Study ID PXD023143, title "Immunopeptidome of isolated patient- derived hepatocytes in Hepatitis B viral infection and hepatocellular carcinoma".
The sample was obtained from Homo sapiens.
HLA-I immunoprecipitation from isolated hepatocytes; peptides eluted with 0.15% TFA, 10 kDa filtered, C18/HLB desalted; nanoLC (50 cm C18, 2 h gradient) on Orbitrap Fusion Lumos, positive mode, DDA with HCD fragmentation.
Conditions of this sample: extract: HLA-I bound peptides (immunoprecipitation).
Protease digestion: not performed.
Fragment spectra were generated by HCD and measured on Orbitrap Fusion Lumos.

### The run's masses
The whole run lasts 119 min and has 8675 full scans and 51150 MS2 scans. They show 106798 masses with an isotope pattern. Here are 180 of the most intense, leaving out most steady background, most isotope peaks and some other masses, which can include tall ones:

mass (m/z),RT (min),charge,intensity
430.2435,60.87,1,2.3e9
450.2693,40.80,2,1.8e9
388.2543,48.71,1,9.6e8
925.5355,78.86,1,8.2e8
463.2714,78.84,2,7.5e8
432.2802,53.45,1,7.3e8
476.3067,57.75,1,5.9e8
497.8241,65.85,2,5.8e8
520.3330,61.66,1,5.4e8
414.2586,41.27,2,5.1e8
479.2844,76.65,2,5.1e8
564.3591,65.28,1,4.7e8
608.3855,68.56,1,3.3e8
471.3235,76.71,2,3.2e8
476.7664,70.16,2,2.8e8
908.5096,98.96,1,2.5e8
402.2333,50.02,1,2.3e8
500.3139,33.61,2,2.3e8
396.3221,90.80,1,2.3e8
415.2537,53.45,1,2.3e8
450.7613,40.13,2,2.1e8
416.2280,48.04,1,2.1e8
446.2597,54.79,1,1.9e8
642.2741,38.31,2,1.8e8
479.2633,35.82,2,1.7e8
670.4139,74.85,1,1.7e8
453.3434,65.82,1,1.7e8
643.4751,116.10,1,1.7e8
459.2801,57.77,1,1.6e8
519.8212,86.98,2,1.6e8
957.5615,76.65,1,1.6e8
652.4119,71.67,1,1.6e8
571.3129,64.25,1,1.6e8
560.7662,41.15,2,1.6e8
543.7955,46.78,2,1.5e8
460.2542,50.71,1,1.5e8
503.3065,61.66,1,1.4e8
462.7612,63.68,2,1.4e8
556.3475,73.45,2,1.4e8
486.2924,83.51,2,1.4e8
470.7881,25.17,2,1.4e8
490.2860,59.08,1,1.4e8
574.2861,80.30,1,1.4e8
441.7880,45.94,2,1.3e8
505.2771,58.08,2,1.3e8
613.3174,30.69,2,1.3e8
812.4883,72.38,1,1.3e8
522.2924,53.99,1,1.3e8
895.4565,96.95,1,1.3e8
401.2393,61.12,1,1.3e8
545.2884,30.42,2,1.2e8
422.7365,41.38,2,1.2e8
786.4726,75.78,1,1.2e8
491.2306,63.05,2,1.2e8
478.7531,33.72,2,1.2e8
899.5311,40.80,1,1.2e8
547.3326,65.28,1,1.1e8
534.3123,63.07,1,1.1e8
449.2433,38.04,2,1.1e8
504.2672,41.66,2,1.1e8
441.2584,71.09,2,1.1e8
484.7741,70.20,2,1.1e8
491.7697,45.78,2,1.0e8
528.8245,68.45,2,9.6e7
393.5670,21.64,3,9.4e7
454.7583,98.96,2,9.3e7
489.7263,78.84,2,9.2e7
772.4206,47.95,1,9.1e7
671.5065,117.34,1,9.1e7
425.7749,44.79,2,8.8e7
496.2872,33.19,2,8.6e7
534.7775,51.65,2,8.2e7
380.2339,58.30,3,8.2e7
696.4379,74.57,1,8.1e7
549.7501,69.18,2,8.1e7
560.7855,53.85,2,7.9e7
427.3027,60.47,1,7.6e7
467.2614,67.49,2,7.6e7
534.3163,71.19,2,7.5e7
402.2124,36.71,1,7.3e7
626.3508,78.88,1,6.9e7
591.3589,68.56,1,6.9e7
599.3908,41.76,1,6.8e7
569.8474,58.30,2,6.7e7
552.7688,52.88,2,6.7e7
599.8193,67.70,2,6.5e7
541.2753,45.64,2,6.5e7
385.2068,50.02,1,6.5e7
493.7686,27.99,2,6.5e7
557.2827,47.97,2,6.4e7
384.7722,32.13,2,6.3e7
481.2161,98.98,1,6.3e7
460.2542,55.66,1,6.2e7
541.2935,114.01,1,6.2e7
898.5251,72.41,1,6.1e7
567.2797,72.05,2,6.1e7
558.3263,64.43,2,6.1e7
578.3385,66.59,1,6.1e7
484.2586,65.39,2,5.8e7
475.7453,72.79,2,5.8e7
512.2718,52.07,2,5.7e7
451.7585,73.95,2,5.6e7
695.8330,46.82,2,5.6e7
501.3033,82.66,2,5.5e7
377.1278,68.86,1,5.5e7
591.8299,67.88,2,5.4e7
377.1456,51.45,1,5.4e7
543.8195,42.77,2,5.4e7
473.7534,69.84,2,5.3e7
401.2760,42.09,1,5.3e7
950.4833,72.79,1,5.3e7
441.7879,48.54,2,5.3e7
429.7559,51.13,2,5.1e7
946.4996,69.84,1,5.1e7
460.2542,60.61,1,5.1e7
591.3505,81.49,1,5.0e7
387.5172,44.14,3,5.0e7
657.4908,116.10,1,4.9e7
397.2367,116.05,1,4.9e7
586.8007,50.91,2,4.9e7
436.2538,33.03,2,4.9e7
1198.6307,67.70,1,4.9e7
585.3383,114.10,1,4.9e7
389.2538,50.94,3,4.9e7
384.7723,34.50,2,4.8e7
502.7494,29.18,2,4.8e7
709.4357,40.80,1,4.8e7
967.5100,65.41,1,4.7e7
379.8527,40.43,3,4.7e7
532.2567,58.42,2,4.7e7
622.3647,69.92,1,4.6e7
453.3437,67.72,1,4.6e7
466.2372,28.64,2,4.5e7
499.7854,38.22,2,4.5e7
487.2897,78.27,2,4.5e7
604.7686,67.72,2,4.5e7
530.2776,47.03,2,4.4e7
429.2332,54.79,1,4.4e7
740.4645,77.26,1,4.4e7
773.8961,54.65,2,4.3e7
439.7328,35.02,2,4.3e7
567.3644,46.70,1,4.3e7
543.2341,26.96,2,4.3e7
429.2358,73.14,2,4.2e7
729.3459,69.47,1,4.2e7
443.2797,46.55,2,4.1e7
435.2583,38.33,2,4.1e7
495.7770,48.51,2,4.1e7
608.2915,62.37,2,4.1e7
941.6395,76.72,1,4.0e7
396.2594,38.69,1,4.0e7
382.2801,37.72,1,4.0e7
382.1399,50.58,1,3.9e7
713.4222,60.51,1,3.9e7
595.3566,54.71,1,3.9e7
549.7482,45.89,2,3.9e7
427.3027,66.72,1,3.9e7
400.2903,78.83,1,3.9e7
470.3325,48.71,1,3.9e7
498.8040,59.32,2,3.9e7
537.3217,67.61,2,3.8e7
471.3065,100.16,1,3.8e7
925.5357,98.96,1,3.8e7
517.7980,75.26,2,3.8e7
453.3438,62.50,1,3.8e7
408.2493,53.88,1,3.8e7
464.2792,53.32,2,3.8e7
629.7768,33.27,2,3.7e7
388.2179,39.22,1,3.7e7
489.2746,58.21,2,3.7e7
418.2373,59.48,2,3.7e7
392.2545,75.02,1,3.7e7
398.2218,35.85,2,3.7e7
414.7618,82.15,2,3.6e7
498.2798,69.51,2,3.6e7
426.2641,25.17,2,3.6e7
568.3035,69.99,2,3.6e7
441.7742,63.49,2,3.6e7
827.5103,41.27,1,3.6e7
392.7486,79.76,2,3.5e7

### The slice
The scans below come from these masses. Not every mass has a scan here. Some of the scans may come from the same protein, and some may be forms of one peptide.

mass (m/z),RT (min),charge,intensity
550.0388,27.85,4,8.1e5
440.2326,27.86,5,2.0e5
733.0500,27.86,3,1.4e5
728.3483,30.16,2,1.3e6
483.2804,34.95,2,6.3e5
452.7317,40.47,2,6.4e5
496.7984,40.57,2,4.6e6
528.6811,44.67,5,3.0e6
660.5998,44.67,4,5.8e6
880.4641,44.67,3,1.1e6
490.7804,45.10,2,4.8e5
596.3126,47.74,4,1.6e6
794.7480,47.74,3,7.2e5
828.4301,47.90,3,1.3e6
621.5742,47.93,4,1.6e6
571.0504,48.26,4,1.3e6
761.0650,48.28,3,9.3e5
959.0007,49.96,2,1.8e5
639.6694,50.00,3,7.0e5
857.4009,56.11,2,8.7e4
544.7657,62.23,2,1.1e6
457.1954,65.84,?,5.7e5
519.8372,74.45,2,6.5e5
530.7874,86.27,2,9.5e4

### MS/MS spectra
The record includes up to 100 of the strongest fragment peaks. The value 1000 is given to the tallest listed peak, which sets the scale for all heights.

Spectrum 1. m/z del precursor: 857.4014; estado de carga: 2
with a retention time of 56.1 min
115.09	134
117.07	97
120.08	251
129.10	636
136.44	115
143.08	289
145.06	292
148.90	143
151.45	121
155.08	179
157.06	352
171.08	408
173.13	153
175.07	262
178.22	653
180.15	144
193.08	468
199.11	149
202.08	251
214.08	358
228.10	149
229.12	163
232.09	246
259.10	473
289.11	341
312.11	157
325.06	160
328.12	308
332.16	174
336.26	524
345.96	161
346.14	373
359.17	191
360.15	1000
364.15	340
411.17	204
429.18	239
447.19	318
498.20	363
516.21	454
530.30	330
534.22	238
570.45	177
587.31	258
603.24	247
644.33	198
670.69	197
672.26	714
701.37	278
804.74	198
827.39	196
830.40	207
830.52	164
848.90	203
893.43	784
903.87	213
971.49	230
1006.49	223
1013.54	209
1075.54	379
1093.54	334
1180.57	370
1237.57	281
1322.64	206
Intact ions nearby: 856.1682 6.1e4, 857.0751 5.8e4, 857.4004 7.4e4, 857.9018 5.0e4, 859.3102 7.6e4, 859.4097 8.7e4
Potential peptides:
1) [Gln->pyro-Glu]-QFTSSSSIKGSSGLGGGSS	0.99
Protein: Keratin, type I cytoskeletal 17 (KRT17, Q04695) (or a close relative), a common contaminant
Peaks accounted for: {"193.08": "y2+", "364.15": "y5+", "893.43": "y11+", "1180.57": "y14+", "259.10": "b2+", "360.15": "b3+", "447.19": "b4+", "534.22": "b5+", "1006.49": "b10+", "1237.57": "b13+", "175.07": "y2-H2O+", "232.09": "y3-H2O+", "289.11": "y4-H2O+", "346.14": "y5-H2O+", "1075.54": "y13-H2O+", "429.18": "b4-H2O+", "516.21": "b5-H2O+", "603.24": "b6-H2O+", "332.16": "a3+", "848.90": "parent-NH3++", "145.06": "GS internal", "202.08": "GGS internal", "120.08": "F immonium"}

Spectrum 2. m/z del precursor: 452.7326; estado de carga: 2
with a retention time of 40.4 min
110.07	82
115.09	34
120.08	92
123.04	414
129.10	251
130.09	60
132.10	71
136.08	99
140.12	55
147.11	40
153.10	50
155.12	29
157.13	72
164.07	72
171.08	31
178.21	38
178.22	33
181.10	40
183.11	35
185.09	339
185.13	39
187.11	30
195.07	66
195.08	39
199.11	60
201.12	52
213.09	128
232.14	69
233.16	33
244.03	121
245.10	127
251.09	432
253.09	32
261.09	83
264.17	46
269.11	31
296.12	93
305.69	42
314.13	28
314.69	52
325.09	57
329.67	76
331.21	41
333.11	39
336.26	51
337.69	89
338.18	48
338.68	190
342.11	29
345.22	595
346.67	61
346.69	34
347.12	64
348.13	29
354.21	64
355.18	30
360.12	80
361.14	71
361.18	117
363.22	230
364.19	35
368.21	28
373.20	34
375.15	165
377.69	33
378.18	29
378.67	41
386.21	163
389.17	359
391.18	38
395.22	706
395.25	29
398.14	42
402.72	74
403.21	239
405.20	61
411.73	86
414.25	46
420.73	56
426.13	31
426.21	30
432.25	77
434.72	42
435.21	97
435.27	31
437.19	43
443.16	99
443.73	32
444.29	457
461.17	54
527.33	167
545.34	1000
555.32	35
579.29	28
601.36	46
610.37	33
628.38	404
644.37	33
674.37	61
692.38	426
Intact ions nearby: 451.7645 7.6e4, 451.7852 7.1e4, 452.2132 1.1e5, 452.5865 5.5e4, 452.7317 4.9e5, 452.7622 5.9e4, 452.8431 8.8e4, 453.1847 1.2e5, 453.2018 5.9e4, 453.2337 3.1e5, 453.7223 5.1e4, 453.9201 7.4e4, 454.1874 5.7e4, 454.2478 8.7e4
Potential peptides:
1) DPM[Oxidation]TVGRI	0.99
Protein: ETS domain-containing protein Elk-4 (ELK4, P28324)
Peaks accounted for: {"132.10": "y1+", "345.22": "y3+", "444.29": "y4+", "545.34": "y5+", "692.38": "y6+", "346.69": "y6++", "395.22": "y7++", "213.09": "b2+", "360.12": "b3+", "461.17": "b4+", "527.33": "y5-H2O+", "264.17": "y5-H2O++", "628.38": "y6-CH4SO+", "674.37": "y6-H2O+", "314.69": "y6-CH4SO++", "337.69": "y6-H2O++", "338.18": "y6-NH3++", "363.22": "y7-CH4SO++", "386.21": "y7-H2O++", "195.08": "b2-H2O+", "296.12": "b3-CH4SO+", "342.11": "b3-H2O+", "443.16": "b4-H2O+", "378.18": "b7-H2O++", "378.67": "b7-NH3++", "185.09": "a2+", "420.73": "parent-CH4SO++", "443.73": "parent-H2O++", "183.11": "TV-H2O internal", "201.12": "TV internal", "245.10": "PM[Oxidation] internal", "414.25": "TVGR internal"}

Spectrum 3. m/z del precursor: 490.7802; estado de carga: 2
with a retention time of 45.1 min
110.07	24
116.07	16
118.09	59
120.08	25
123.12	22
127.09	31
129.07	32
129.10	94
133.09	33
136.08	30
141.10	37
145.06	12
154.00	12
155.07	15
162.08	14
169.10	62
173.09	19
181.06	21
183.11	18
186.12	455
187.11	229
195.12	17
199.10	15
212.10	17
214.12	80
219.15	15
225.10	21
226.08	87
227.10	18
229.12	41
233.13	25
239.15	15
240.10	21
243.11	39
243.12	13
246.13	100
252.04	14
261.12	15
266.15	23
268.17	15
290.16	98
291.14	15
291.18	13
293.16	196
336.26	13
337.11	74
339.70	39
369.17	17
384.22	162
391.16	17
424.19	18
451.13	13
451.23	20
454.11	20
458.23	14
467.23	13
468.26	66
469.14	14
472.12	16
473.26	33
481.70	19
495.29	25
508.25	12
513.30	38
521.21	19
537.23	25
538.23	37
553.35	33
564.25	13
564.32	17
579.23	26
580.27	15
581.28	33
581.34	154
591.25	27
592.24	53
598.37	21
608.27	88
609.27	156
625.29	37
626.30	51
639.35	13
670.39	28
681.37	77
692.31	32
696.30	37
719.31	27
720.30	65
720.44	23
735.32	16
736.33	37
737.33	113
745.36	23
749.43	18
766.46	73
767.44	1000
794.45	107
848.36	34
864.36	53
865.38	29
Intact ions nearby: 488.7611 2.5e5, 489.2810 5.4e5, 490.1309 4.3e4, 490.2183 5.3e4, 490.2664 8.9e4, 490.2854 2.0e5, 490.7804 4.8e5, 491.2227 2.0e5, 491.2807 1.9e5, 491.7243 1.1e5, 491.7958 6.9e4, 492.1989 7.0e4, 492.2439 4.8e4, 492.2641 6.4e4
Potential peptides:
1) NVPVRDIPA	0.75
Protein: Telomerase-binding protein EST1A (SMG6, Q86US8), if the peptide is right
Peaks accounted for: {"187.11": "y2+", "670.39": "y6+", "767.44": "y7+", "384.22": "y7++", "214.12": "b2+", "681.37": "b6+", "794.45": "b7+", "169.10": "y2-H2O+", "749.43": "y7-H2O+", "293.16": "b3-H2O+", "186.12": "a2+", "766.46": "a7+", "229.12": "DI internal", "468.26": "PVRD internal", "581.34": "PVRDI internal"}

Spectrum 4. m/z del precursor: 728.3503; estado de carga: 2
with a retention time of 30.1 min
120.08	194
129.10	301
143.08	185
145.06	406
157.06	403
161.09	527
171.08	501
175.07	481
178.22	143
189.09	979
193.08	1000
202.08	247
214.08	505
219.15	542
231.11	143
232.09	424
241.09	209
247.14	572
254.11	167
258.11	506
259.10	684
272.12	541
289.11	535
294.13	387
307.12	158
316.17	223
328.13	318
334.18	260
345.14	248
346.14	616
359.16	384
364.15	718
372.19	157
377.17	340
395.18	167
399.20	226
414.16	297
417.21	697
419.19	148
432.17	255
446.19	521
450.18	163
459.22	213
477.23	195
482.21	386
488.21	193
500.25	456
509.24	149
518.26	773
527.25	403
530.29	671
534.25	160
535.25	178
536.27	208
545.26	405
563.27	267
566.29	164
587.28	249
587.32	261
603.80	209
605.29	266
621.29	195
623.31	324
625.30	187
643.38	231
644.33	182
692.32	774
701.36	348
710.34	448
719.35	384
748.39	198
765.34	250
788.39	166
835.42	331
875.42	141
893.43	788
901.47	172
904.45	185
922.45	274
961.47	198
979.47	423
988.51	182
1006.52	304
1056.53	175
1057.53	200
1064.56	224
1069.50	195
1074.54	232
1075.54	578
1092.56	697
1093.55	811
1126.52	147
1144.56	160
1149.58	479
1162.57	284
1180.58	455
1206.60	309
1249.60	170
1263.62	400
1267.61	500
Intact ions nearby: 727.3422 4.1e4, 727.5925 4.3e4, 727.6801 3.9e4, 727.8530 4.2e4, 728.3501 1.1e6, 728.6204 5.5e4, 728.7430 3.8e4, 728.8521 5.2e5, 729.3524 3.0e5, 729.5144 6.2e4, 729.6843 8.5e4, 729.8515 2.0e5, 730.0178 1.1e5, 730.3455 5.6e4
Against scan 1, this peptide measures about 258.10 Da lighter. The peaks in common include that scan's y2+, y5+, y11+ and y14+. Shifted by that mass: that scan's b4+ to 189.09 (b2+ here), b10+ to 748.39 (b8+ here), b13+ to 979.47 (b11+ here).
Potential peptides:
1) TSSSSIKGSSGLGGGSS	0.99
Protein: Keratin, type I cytoskeletal 17 (KRT17, Q04695) (or a close relative), a common contaminant
Peaks accounted for: {"193.08": "y2+", "307.12": "y4+", "364.15": "y5+", "477.23": "y6+", "534.25": "y7+", "621.29": "y8+", "765.34": "y10+", "893.43": "y11+", "1006.52": "y12+", "1093.55": "y13+", "1180.58": "y14+", "1267.61": "y15+", "189.09": "b2+", "450.18": "b5+", "563.27": "b6+", "748.39": "b8+", "835.42": "b9+", "922.45": "b10+", "979.47": "b11+", "1092.56": "b12+", "1149.58": "b13+", "1206.60": "b14+", "603.80": "b14++", "1263.62": "b15+", "175.07": "y2-H2O+", "232.09": "y3-H2O+", "289.11": "y4-H2O+", "346.14": "y5-H2O+", "459.22": "y6-H2O+", "875.42": "y11-H2O+", "988.51": "y12-H2O+", "1162.57": "y14-H2O+", "1249.60": "y15-H2O+", "625.30": "y15-H2O++", "171.08": "b2-H2O+", "258.11": "b3-H2O+", "345.14": "b4-H2O+", "432.17": "b5-H2O+", "545.26": "b6-H2O+", "1074.54": "b12-H2O+", "566.29": "b13-H2O++", "623.31": "b15-H2O++", "161.09": "a2+", "1064.56": "a12+", "719.35": "parent-H2O++", "145.06": "GS internal", "202.08": "GGS internal", "259.10": "GGGS internal"}

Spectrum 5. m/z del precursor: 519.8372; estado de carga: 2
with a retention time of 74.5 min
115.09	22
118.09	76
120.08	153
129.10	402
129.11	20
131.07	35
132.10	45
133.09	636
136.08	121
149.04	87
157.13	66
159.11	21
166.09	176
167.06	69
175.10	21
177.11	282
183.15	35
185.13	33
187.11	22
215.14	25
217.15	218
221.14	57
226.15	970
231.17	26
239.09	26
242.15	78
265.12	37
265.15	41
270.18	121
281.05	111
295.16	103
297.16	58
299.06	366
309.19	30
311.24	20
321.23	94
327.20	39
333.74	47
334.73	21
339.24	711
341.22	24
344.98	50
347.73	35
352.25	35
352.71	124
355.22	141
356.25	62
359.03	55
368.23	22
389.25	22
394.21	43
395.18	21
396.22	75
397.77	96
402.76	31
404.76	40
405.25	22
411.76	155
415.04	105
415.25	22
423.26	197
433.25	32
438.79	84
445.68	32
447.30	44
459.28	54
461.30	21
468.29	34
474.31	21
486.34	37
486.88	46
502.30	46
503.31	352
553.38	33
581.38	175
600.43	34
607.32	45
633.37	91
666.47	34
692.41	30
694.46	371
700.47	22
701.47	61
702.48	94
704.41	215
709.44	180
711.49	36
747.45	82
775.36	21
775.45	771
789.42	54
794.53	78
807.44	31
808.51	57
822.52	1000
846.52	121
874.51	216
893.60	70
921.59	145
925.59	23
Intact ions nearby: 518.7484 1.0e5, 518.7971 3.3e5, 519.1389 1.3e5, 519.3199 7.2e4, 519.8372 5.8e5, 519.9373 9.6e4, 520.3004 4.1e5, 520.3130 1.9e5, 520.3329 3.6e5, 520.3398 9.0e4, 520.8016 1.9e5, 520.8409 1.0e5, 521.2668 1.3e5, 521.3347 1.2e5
Potential peptides:
1) LPRTILQVV	0.95
Protein: Protocadherin Fat 4 (FAT4, Q6V0I7)
Peaks accounted for: {"118.09": "y1+", "217.15": "y2+", "925.59": "y8+", "468.29": "b4+", "581.38": "b5+", "694.46": "b6+", "347.73": "b6++", "822.52": "b7+", "411.76": "b7++", "921.59": "b8+", "461.30": "b8++", "327.20": "y3-H2O+", "402.76": "b7-H2O++", "183.15": "a2+", "553.38": "a5+", "666.47": "a6+", "794.53": "a7+", "893.60": "a8+"}

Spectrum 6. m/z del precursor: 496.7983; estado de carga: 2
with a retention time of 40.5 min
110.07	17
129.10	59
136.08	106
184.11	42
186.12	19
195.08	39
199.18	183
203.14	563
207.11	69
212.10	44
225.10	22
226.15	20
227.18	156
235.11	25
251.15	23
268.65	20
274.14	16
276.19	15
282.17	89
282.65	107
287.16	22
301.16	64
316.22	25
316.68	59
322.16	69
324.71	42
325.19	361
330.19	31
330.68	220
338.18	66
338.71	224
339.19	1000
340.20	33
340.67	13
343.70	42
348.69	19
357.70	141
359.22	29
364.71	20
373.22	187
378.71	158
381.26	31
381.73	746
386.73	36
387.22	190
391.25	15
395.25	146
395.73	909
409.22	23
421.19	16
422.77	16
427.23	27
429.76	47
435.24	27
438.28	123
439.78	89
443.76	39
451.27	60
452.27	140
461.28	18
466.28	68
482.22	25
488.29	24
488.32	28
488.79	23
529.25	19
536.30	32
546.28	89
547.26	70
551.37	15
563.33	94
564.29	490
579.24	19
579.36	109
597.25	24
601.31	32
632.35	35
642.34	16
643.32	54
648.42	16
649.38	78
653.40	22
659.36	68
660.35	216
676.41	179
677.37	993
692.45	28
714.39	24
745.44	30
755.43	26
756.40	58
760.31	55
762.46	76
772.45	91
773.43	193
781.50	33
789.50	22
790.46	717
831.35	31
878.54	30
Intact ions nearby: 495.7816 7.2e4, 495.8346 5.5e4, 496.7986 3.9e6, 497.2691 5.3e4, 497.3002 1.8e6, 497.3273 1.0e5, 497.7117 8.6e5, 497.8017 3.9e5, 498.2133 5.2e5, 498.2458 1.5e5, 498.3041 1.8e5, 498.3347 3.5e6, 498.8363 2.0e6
Potential peptides:
1) NPKSHLIIA	0.99
Protein: Biotinidase (BTD, P43251)
Peaks accounted for: {"203.14": "y2+", "316.22": "y3+", "653.40": "y6+", "781.50": "y7+", "391.25": "y7++", "878.54": "y8+", "439.78": "y8++", "212.10": "b2+", "340.20": "b3+", "427.23": "b4+", "564.29": "b5+", "282.65": "b5++", "677.37": "b6+", "339.19": "b6++", "790.46": "b7+", "395.73": "b7++", "452.27": "b8++", "195.08": "b2-NH3+", "409.22": "b4-H2O+", "546.28": "b5-H2O+", "547.26": "b5-NH3+", "274.14": "b5-NH3++", "659.36": "b6-H2O+", "660.35": "b6-NH3+", "330.19": "b6-H2O++", "330.68": "b6-NH3++", "772.45": "b7-H2O+", "773.43": "b7-NH3+", "386.73": "b7-H2O++", "387.22": "b7-NH3++", "443.76": "b8-NH3++", "184.11": "a2+", "536.30": "a5+", "649.38": "a6+", "762.46": "a7+", "199.18": "LI-CO internal", "225.10": "SH internal", "226.15": "PK internal", "227.18": "LI internal", "251.15": "HL internal", "338.18": "SHL internal", "451.27": "SHLI internal", "466.28": "KSHL internal", "563.33": "PKSHL internal", "676.41": "PKSHLI internal", "110.07": "H immonium"}

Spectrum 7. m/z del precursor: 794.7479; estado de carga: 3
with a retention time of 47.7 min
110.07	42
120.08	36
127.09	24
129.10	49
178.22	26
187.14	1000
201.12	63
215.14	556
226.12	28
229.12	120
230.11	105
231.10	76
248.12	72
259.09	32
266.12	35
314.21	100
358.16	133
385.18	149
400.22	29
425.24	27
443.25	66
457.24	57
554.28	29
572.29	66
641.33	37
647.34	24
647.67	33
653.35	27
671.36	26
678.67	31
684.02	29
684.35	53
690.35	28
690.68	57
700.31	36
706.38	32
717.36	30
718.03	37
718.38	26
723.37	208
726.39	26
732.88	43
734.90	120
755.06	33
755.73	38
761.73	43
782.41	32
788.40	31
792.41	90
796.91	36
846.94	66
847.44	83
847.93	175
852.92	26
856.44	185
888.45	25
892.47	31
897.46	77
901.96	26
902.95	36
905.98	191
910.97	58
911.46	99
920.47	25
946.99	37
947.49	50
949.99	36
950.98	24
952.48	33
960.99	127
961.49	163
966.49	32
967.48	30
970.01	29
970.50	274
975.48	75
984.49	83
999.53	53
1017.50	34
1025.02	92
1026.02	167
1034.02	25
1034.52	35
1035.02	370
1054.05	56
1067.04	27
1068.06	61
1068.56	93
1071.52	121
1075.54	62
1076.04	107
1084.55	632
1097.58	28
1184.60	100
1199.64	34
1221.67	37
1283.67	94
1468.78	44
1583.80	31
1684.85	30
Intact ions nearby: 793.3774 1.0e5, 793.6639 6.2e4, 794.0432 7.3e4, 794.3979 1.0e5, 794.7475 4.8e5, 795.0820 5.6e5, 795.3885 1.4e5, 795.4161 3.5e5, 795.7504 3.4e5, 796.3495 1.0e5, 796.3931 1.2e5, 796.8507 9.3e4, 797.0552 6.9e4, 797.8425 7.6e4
Potential peptides:
1) TIVEEVQDGKVISSREQVHQT	0.99
Protein: Keratin, type I cytoskeletal 17 (KRT17, Q04695) (or a close relative), a common contaminant
Peaks accounted for: {"248.12": "y2+", "385.18": "y3+", "984.49": "y8+", "1071.52": "y9+", "1184.60": "y10+", "1283.67": "y11+", "706.38": "y12++", "1468.78": "y13+", "734.90": "y13++", "1583.80": "y14+", "792.41": "y14++", "856.44": "y15++", "905.98": "y16++", "970.50": "y17++", "1035.02": "y18++", "690.35": "y18+++", "1084.55": "y19++", "723.37": "y19+++", "215.14": "b2+", "314.21": "b3+", "443.25": "b4+", "572.29": "b5+", "671.36": "b6+", "949.99": "b17++", "999.53": "b18++", "1068.06": "b19++", "230.11": "y2-H2O+", "231.10": "y2-NH3+", "726.39": "y13-NH3++", "847.44": "y15-H2O++", "847.93": "y15-NH3++", "961.49": "y17-H2O++", "1026.02": "y18-H2O++", "1075.54": "y19-H2O++", "1076.04": "y19-NH3++", "425.24": "b4-H2O+", "554.28": "b5-H2O+", "653.35": "b6-H2O+", "187.14": "a2+", "201.12": "IS internal", "229.12": "VE internal", "259.09": "EE internal", "266.12": "HQ internal", "358.16": "VEE internal", "400.22": "DGKV internal", "110.07": "H immonium", "690.68": "y18+++ 13C", "1068.56": "b19++ 13C"}

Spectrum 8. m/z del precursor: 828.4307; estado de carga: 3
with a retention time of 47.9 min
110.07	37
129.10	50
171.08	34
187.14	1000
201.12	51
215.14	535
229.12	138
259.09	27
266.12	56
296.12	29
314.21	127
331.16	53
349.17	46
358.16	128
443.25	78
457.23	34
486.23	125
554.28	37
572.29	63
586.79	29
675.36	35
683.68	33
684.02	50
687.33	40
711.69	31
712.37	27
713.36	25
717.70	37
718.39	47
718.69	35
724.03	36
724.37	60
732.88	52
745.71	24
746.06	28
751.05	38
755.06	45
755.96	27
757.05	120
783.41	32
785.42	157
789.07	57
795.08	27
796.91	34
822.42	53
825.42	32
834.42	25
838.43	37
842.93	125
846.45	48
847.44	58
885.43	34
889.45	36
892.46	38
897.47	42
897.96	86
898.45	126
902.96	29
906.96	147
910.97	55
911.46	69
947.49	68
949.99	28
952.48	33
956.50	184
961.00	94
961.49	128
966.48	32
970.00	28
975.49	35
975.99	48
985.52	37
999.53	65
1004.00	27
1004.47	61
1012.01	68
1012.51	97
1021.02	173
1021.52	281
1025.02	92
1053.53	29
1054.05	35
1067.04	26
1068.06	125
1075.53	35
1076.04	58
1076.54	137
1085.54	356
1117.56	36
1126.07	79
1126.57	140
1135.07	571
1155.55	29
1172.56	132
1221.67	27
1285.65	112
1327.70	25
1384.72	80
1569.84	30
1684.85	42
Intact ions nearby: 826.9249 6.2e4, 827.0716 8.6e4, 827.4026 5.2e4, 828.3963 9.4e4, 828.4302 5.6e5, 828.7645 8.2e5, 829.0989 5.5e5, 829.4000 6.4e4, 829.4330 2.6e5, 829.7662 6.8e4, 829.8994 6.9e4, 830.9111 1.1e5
Relative to scan 7, the neutral mass is about 101.05 Da heavier. Shared peaks include scan 7's b2+, b3+, b4+, b5+, b17++, b18++ and b19++. Shifted by that mass: scan 7's y2+ to 349.17 (y3+ here), y3+ to 486.23 (y4+ here), y8+ to 1085.54 (y9+ here), y9+ to 1172.56 (y10+ here), y10+ to 1285.65 (y11+ here).
Potential peptides:
1) TIVEEVQDGKVISSREQVHQTT	0.99
Protein: Keratin, type I cytoskeletal 17 (KRT17, Q04695) (or a close relative), a common contaminant
Peaks accounted for: {"349.17": "y3+", "486.23": "y4+", "713.36": "y6+", "1085.54": "y9+", "1172.56": "y10+", "586.79": "y10++", "1285.65": "y11+", "1384.72": "y12+", "1569.84": "y14+", "785.42": "y14++", "842.93": "y15++", "906.96": "y16++", "956.50": "y17++", "1021.02": "y18++", "724.03": "y19+++", "1135.07": "y20++", "757.05": "y20+++", "215.14": "b2+", "314.21": "b3+", "443.25": "b4+", "572.29": "b5+", "949.99": "b17++", "999.53": "b18++", "1068.06": "b19++", "331.16": "y3-H2O+", "1155.55": "y10-NH3+", "834.42": "y15-NH3++", "897.96": "y16-H2O++", "898.45": "y16-NH3++", "947.49": "y17-H2O++", "1012.01": "y18-H2O++", "1012.51": "y18-NH3++", "1076.54": "y19-H2O++", "1126.07": "y20-H2O++", "1126.57": "y20-NH3++", "554.28": "b5-H2O+", "187.14": "a2+", "822.42": "parent-H2O+++", "201.12": "IS internal", "229.12": "VE internal", "259.09": "EE internal", "266.12": "HQ internal", "358.16": "VEE internal", "457.23": "VEEV internal", "110.07": "H immonium", "724.37": "y19+++ 13C", "1021.52": "y18++ 13C"}

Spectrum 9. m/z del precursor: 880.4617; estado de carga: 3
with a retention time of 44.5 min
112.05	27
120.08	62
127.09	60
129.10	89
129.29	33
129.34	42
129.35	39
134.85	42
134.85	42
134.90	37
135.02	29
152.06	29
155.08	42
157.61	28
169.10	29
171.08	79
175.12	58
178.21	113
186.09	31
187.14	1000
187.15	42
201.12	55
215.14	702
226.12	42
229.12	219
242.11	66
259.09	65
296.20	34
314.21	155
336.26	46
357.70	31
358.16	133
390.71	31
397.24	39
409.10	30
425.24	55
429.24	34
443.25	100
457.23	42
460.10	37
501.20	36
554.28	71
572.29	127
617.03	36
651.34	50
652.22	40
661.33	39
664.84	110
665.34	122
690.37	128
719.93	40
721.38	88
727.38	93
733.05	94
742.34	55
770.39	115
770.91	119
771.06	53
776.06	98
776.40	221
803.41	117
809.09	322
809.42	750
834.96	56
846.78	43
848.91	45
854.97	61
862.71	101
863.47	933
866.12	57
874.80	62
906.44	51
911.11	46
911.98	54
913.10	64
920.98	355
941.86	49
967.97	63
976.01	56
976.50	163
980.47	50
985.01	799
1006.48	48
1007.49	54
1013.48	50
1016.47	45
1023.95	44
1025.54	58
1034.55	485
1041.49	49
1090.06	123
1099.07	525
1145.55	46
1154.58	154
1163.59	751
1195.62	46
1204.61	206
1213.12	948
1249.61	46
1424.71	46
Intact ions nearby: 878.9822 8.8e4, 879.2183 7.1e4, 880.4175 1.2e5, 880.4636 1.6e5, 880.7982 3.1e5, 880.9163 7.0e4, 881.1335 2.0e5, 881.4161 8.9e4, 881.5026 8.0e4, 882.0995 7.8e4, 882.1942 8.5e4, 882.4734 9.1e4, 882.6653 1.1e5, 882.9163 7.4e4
Against scan 8, the neutral mass is about 156.09 Da heavier. The peaks in common include that scan's b2+, b3+, b4+ and b5+. Moved by the same mass, divided by the ion's charge: scan 8's y10++ to 664.84 (y11++ here), y14++ to 863.47 (y15++ here), y15++ to 920.98 (y16++ here), y16++ to 985.01 (y17++ here), y17++ to 1034.55 (y18++ here).
Potential peptides:
1) TIVEEVQDGKVISSREQVHQTTR	0.99
Protein: Keratin, type I cytoskeletal 17 (KRT17, Q04695) (or a close relative), a common contaminant
Peaks accounted for: {"175.12": "y1+", "664.84": "y11++", "721.38": "y12++", "770.91": "y13++", "834.96": "y14++", "863.47": "y15++", "920.98": "y16++", "985.01": "y17++", "1034.55": "y18++", "1099.07": "y19++", "1163.59": "y20++", "776.06": "y20+++", "1213.12": "y21++", "809.09": "y21+++", "846.78": "y22+++", "215.14": "b2+", "314.21": "b3+", "443.25": "b4+", "572.29": "b5+", "854.97": "y15-NH3++", "911.98": "y16-H2O++", "976.01": "y17-H2O++", "976.50": "y17-NH3++", "1025.54": "y18-H2O++", "1090.06": "y19-H2O++", "1204.61": "y21-NH3++", "296.20": "b3-H2O+", "425.24": "b4-H2O+", "554.28": "b5-H2O+", "187.14": "a2+", "201.12": "IS internal", "229.12": "VE internal", "259.09": "EE internal", "358.16": "VEE internal", "457.23": "VEEV internal", "665.34": "y11++ 13C", "776.40": "y20+++ 13C", "809.42": "y21+++ 13C"}

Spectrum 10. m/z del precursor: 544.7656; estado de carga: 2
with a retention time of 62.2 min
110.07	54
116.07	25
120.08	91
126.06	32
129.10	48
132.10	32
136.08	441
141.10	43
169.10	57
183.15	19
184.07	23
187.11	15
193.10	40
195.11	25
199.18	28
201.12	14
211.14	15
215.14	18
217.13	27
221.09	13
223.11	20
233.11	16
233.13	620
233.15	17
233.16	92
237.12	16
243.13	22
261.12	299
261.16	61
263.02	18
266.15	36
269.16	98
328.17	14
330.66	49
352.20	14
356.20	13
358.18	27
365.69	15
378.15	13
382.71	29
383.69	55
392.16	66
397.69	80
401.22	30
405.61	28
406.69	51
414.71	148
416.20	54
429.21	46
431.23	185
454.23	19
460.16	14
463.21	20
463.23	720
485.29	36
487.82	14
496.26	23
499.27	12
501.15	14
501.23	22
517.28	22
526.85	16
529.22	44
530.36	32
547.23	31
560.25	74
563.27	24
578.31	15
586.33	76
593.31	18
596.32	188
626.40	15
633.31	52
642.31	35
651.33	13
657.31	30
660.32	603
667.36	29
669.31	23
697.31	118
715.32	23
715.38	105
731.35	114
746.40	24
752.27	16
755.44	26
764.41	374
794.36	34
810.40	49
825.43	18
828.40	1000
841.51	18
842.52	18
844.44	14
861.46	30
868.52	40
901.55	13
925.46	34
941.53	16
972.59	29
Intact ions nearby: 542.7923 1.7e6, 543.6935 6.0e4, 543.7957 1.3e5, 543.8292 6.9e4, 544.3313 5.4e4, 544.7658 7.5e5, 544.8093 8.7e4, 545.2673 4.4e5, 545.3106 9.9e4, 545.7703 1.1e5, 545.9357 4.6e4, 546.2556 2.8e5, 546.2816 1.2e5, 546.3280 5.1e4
Potential peptides:
1) YPPAPFM[Oxidation]HI	0.99
Protein: Ubiquitin-associated protein 2-like (UBAP2L, Q14157)
Peaks accounted for: {"132.10": "y1+", "269.16": "y2+", "416.20": "y3+", "563.27": "y4+", "660.32": "y5+", "330.66": "y5++", "731.35": "y6+", "828.40": "y7+", "414.71": "y7++", "925.46": "y8+", "463.23": "y8++", "261.12": "b2+", "358.18": "b3+", "429.21": "b4+", "352.20": "y3-CH4SO+", "499.27": "y4-CH4SO+", "596.32": "y5-CH4SO+", "667.36": "y6-CH4SO+", "764.41": "y7-CH4SO+", "382.71": "y7-CH4SO++", "861.46": "y8-CH4SO+", "431.23": "y8-CH4SO++", "233.13": "a2+", "401.22": "a4+", "141.10": "PA-CO internal", "169.10": "PA internal", "195.11": "PP internal", "266.15": "PPA internal", "392.16": "PFM[Oxidation] internal", "529.22": "PFM[Oxidation]H internal", "560.25": "PAPFM[Oxidation] internal", "657.31": "PPAPFM[Oxidation] internal", "697.31": "PAPFM[Oxidation]H internal", "110.07": "H immonium", "120.08": "F immonium", "136.08": "Y immonium"}

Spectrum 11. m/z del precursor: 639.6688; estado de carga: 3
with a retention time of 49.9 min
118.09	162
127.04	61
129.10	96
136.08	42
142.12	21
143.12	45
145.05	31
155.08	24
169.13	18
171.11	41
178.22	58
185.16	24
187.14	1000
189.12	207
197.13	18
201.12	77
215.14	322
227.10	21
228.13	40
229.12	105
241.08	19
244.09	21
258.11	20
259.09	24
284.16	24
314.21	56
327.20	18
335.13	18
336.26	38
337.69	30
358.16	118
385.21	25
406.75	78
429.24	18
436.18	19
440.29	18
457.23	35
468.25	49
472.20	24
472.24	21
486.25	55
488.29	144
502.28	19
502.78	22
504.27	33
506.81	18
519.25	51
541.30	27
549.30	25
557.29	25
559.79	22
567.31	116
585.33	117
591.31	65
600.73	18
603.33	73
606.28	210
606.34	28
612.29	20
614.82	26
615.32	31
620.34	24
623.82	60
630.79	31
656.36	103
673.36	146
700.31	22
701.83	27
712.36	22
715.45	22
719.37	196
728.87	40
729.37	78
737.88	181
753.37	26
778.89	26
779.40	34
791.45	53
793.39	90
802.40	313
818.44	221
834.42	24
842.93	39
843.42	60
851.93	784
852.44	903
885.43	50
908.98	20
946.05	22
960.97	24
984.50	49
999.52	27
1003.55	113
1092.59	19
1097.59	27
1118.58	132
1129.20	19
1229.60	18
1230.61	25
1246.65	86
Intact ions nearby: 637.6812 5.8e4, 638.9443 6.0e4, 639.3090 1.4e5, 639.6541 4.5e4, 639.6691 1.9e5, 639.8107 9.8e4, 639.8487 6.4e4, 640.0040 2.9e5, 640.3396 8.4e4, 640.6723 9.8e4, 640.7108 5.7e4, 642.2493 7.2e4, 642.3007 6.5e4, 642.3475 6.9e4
Relative to scan 7, this peptide measures about 465.24 Da lighter. The peaks in common include scan 7's b2+ and b3+. Shifted by that mass: that scan's y8+ to 519.25 (y4+ here), y9+ to 606.28 (y5+ here), y10+ to 719.37 (y6+ here), y11+ to 818.44 (y7+ here), y13+ to 1003.55 (y9+ here).
Potential peptides:
1) TIVEEVQDGKVISSREQ	0.99
Protein: Keratin, type I cytoskeletal 17 (KRT17, Q04695) (or a close relative), a common contaminant
Peaks accounted for: {"519.25": "y4+", "606.28": "y5+", "719.37": "y6+", "818.44": "y7+", "1003.55": "y9+", "502.28": "y9++", "1118.58": "y10+", "559.79": "y10++", "1246.65": "y11+", "623.82": "y11++", "673.36": "y12++", "737.88": "y13++", "802.40": "y14++", "851.93": "y15++", "215.14": "b2+", "314.21": "b3+", "656.36": "b12++", "258.11": "y2-H2O+", "259.09": "y2-NH3+", "614.82": "y11-H2O++", "728.87": "y13-H2O++", "793.39": "y14-H2O++", "842.93": "y15-H2O++", "843.42": "y15-NH3++", "197.13": "b2-H2O+", "591.31": "b11-NH3++", "187.14": "a2+", "201.12": "IS internal", "228.13": "VQ internal", "229.12": "VE internal", "244.09": "QD internal", "358.16": "VEE internal", "457.23": "VEEV internal", "472.20": "EVQD internal", "502.78": "y9++ 13C", "615.32": "y11-H2O++ 13C", "852.44": "y15++ 13C"}

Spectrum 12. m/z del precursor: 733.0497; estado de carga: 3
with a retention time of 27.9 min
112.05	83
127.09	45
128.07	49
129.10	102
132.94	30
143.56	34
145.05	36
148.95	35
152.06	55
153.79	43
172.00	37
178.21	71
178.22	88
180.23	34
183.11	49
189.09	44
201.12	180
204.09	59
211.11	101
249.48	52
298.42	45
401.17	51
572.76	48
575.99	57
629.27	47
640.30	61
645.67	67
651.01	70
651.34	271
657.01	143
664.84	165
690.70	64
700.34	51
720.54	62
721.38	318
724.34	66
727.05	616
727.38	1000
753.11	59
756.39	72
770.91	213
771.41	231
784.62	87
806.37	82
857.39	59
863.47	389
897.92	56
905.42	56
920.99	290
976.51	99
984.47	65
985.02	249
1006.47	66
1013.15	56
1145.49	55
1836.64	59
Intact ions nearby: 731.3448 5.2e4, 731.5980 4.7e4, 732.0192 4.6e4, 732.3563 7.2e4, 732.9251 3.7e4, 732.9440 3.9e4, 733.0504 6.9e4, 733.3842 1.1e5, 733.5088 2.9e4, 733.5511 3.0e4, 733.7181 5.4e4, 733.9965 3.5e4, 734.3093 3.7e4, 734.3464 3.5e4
Compared with scan 9, the neutral mass is about 442.24 Da lighter. The peaks in common include that scan's y12++, y13++, y15++, y16++ and y17++.
Potential peptides:
1) EVQDGKVISSREQVHQTTR	0.90
Protein: Keratin, type I cytoskeletal 17 (KRT17, Q04695) (or a close relative), a common contaminant
Peaks accounted for: {"721.38": "y12++", "770.91": "y13++", "863.47": "y15++", "920.99": "y16++", "985.02": "y17++", "657.01": "y17+++", "756.39": "b7+", "664.84": "b12++", "976.51": "y17-NH3++", "211.11": "b2-H2O+", "640.30": "b6-NH3+", "201.12": "a2+", "727.05": "parent-H2O+++", "727.38": "parent-NH3+++", "771.41": "y13++ 13C"}

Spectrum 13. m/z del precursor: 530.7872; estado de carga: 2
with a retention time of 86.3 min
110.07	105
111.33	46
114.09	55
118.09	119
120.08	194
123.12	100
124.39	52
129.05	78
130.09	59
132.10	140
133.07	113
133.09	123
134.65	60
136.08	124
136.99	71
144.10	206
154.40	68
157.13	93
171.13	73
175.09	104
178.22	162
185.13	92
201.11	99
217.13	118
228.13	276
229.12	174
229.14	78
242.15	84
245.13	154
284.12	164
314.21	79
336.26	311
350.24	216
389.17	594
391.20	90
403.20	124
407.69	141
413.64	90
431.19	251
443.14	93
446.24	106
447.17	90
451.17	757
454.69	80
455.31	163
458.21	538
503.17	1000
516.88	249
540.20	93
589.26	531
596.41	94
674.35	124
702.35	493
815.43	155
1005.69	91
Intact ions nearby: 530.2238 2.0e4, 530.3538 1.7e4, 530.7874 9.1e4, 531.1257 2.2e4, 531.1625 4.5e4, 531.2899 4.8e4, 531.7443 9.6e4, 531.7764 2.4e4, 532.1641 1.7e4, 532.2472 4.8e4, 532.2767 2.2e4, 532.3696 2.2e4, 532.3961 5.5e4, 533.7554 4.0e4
Potential peptides: no confident match

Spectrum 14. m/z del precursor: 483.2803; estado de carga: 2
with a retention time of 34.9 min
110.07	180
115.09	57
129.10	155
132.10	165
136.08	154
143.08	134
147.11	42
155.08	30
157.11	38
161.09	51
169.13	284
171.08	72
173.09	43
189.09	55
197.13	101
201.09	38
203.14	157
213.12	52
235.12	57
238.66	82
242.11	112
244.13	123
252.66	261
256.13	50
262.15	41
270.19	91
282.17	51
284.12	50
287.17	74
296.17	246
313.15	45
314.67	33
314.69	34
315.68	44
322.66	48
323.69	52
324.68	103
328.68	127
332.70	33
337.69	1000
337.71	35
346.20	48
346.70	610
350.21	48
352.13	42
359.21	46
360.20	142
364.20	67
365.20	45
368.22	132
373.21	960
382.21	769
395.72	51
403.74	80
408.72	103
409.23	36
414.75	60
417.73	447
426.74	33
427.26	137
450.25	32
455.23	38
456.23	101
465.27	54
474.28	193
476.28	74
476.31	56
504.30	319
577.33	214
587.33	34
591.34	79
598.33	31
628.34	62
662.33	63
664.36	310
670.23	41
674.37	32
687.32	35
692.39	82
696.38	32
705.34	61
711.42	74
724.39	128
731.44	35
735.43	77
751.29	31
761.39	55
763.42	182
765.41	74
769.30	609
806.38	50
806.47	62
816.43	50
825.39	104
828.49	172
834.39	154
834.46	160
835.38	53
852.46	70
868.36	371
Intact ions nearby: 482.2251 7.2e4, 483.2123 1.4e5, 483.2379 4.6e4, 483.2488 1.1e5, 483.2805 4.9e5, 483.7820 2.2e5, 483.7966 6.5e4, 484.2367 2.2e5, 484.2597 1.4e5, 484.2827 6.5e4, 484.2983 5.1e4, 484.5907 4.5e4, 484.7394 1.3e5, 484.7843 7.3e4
Potential peptides:
1) RLPHSTAAL	0.99
Protein: Peroxisomal leader peptide-processing protease (TYSND1, Q2T9J0)
Peaks accounted for: {"132.10": "y1+", "203.14": "y2+", "270.19": "b2+", "504.30": "b4+", "252.66": "b4++", "591.34": "b5+", "296.17": "b5++", "692.39": "b6+", "346.70": "b6++", "763.42": "b7+", "382.21": "b7++", "834.46": "b8+", "417.73": "b8++", "287.17": "b5-H2O++", "674.37": "b6-H2O+", "337.69": "b6-H2O++", "373.21": "b7-H2O++", "476.31": "a4+", "735.43": "a7+", "806.47": "a8+", "474.28": "parent-H2O++", "115.09": "AA-CO internal", "143.08": "AA internal", "155.08": "TA-H2O internal", "161.09": "ST-CO internal", "171.08": "ST-H2O internal", "173.09": "TA internal", "189.09": "ST internal", "235.12": "PH internal", "244.13": "TAA internal", "110.07": "H immonium"}

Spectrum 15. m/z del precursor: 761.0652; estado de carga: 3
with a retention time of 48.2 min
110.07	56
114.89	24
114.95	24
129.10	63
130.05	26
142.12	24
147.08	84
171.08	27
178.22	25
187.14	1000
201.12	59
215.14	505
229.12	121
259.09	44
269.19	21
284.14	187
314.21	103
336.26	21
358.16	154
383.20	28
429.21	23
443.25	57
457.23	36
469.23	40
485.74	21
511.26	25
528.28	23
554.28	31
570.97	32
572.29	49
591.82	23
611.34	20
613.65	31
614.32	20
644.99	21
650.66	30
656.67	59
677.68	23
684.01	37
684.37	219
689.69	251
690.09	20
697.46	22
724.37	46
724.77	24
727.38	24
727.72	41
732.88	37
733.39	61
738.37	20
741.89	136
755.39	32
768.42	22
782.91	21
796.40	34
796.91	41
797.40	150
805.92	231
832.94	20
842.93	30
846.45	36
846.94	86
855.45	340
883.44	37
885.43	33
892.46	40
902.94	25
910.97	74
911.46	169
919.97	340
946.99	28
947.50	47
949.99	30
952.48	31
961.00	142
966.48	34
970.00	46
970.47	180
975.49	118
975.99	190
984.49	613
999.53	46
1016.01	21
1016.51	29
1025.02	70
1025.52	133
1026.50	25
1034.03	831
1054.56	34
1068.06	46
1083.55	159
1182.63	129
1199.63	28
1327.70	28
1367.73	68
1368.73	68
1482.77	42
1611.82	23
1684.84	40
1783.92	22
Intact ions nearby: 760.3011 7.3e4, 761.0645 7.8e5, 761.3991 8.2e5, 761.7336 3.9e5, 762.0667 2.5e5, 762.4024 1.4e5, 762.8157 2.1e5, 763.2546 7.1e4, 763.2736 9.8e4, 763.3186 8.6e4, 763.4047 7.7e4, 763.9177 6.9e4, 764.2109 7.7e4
Relative to scan 7, the neutral mass is about 101.05 Da lighter. The peaks in common include scan 7's b2+, b3+, b4+, b5+, b17++, b18++ and b19++. Moved by the same mass: scan 7's y2+ to 147.08 (y1+ here), y3+ to 284.14 (y2+ here), y8+ to 883.44 (y7+ here), y9+ to 970.47 (y8+ here), y10+ to 1083.55 (y9+ here).
Potential peptides:
1) TIVEEVQDGKVISSREQVHQ	0.99
Protein: Keratin, type I cytoskeletal 17 (KRT17, Q04695) (or a close relative), a common contaminant
Peaks accounted for: {"147.08": "y1+", "284.14": "y2+", "383.20": "y3+", "511.26": "y4+", "796.40": "y6+", "883.44": "y7+", "970.47": "y8+", "485.74": "y8++", "1083.55": "y9+", "1182.63": "y10+", "591.82": "y10++", "1367.73": "y12+", "684.37": "y12++", "1482.77": "y13+", "741.89": "y13++", "805.92": "y14++", "855.45": "y15++", "919.97": "y16++", "984.49": "y17++", "656.67": "y17+++", "1034.03": "y18++", "689.69": "y18+++", "727.38": "y19+++", "215.14": "b2+", "314.21": "b3+", "443.25": "b4+", "572.29": "b5+", "949.99": "b17++", "999.53": "b18++", "1068.06": "b19++", "130.05": "y1-NH3+", "732.88": "y13-H2O++", "796.91": "y14-H2O++", "797.40": "y14-NH3++", "846.45": "y15-H2O++", "846.94": "y15-NH3++", "910.97": "y16-H2O++", "911.46": "y16-NH3++", "975.49": "y17-H2O++", "975.99": "y17-NH3++", "1025.02": "y18-H2O++", "1025.52": "y18-NH3++", "554.28": "b5-H2O+", "187.14": "a2+", "755.39": "parent-NH3+++", "201.12": "IS internal", "229.12": "VE internal", "259.09": "EE internal", "358.16": "VEE internal", "429.21": "QDGK internal", "457.23": "VEEV internal", "110.07": "H immonium", "727.72": "y19+++ 13C", "733.39": "y13-H2O++ 13C", "1368.73": "y12+ 13C"}

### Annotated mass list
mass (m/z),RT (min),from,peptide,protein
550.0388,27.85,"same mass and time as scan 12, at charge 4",EVQDGKVISSREQVHQTTR,"KRT17 (or a close relative), a contaminant"
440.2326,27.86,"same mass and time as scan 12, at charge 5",EVQDGKVISSREQVHQTTR,"KRT17 (or a close relative), a contaminant"
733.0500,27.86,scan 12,EVQDGKVISSREQVHQTTR,"KRT17 (or a close relative), a contaminant"
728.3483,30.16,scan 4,TSSSSIKGSSGLGGGSS,"KRT17 (or a close relative), a contaminant"
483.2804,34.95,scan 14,RLPHSTAAL,TYSND1
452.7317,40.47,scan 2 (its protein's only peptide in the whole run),DPM[Oxidation]TVGRI,ELK4 (rests on one peptide)
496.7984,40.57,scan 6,NPKSHLIIA,BTD
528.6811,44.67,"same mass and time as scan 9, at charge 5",TIVEEVQDGKVISSREQVHQTTR,"KRT17 (or a close relative), a contaminant"
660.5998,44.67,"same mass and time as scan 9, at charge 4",TIVEEVQDGKVISSREQVHQTTR,"KRT17 (or a close relative), a contaminant"
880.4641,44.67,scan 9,TIVEEVQDGKVISSREQVHQTTR,"KRT17 (or a close relative), a contaminant"
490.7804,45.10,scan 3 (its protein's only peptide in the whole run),NVPVRDIPA (uncertain),"SMG6, if the peptide is right (rests on one peptide)"
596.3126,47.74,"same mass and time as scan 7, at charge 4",TIVEEVQDGKVISSREQVHQT,"KRT17 (or a close relative), a contaminant"
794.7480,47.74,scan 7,TIVEEVQDGKVISSREQVHQT,"KRT17 (or a close relative), a contaminant"
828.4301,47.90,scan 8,TIVEEVQDGKVISSREQVHQTT,"KRT17 (or a close relative), a contaminant"
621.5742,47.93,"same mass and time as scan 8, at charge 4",TIVEEVQDGKVISSREQVHQTT,"KRT17 (or a close relative), a contaminant"
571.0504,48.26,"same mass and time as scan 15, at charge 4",TIVEEVQDGKVISSREQVHQ,"KRT17 (or a close relative), a contaminant"
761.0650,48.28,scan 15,TIVEEVQDGKVISSREQVHQ,"KRT17 (or a close relative), a contaminant"
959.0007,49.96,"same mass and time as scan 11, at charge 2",TIVEEVQDGKVISSREQ,"KRT17 (or a close relative), a contaminant"
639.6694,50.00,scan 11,TIVEEVQDGKVISSREQ,"KRT17 (or a close relative), a contaminant"
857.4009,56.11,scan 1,[Gln->pyro-Glu]-QFTSSSSIKGSSGLGGGSS,"KRT17 (or a close relative), a contaminant"
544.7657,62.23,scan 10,YPPAPFM[Oxidation]HI,UBAP2L
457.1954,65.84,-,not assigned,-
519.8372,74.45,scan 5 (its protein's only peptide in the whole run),LPRTILQVV,FAT4 (rests on one peptide)
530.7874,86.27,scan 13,not assigned,-

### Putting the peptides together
- Scans 1, 4, 7, 8, 9, 11, 12 and 15: 8 peptides of Keratin, type I cytoskeletal 17 (KRT17, Q04695), a common contaminant. These scans cover residues 7-25 and 410-432 of its 432 residues.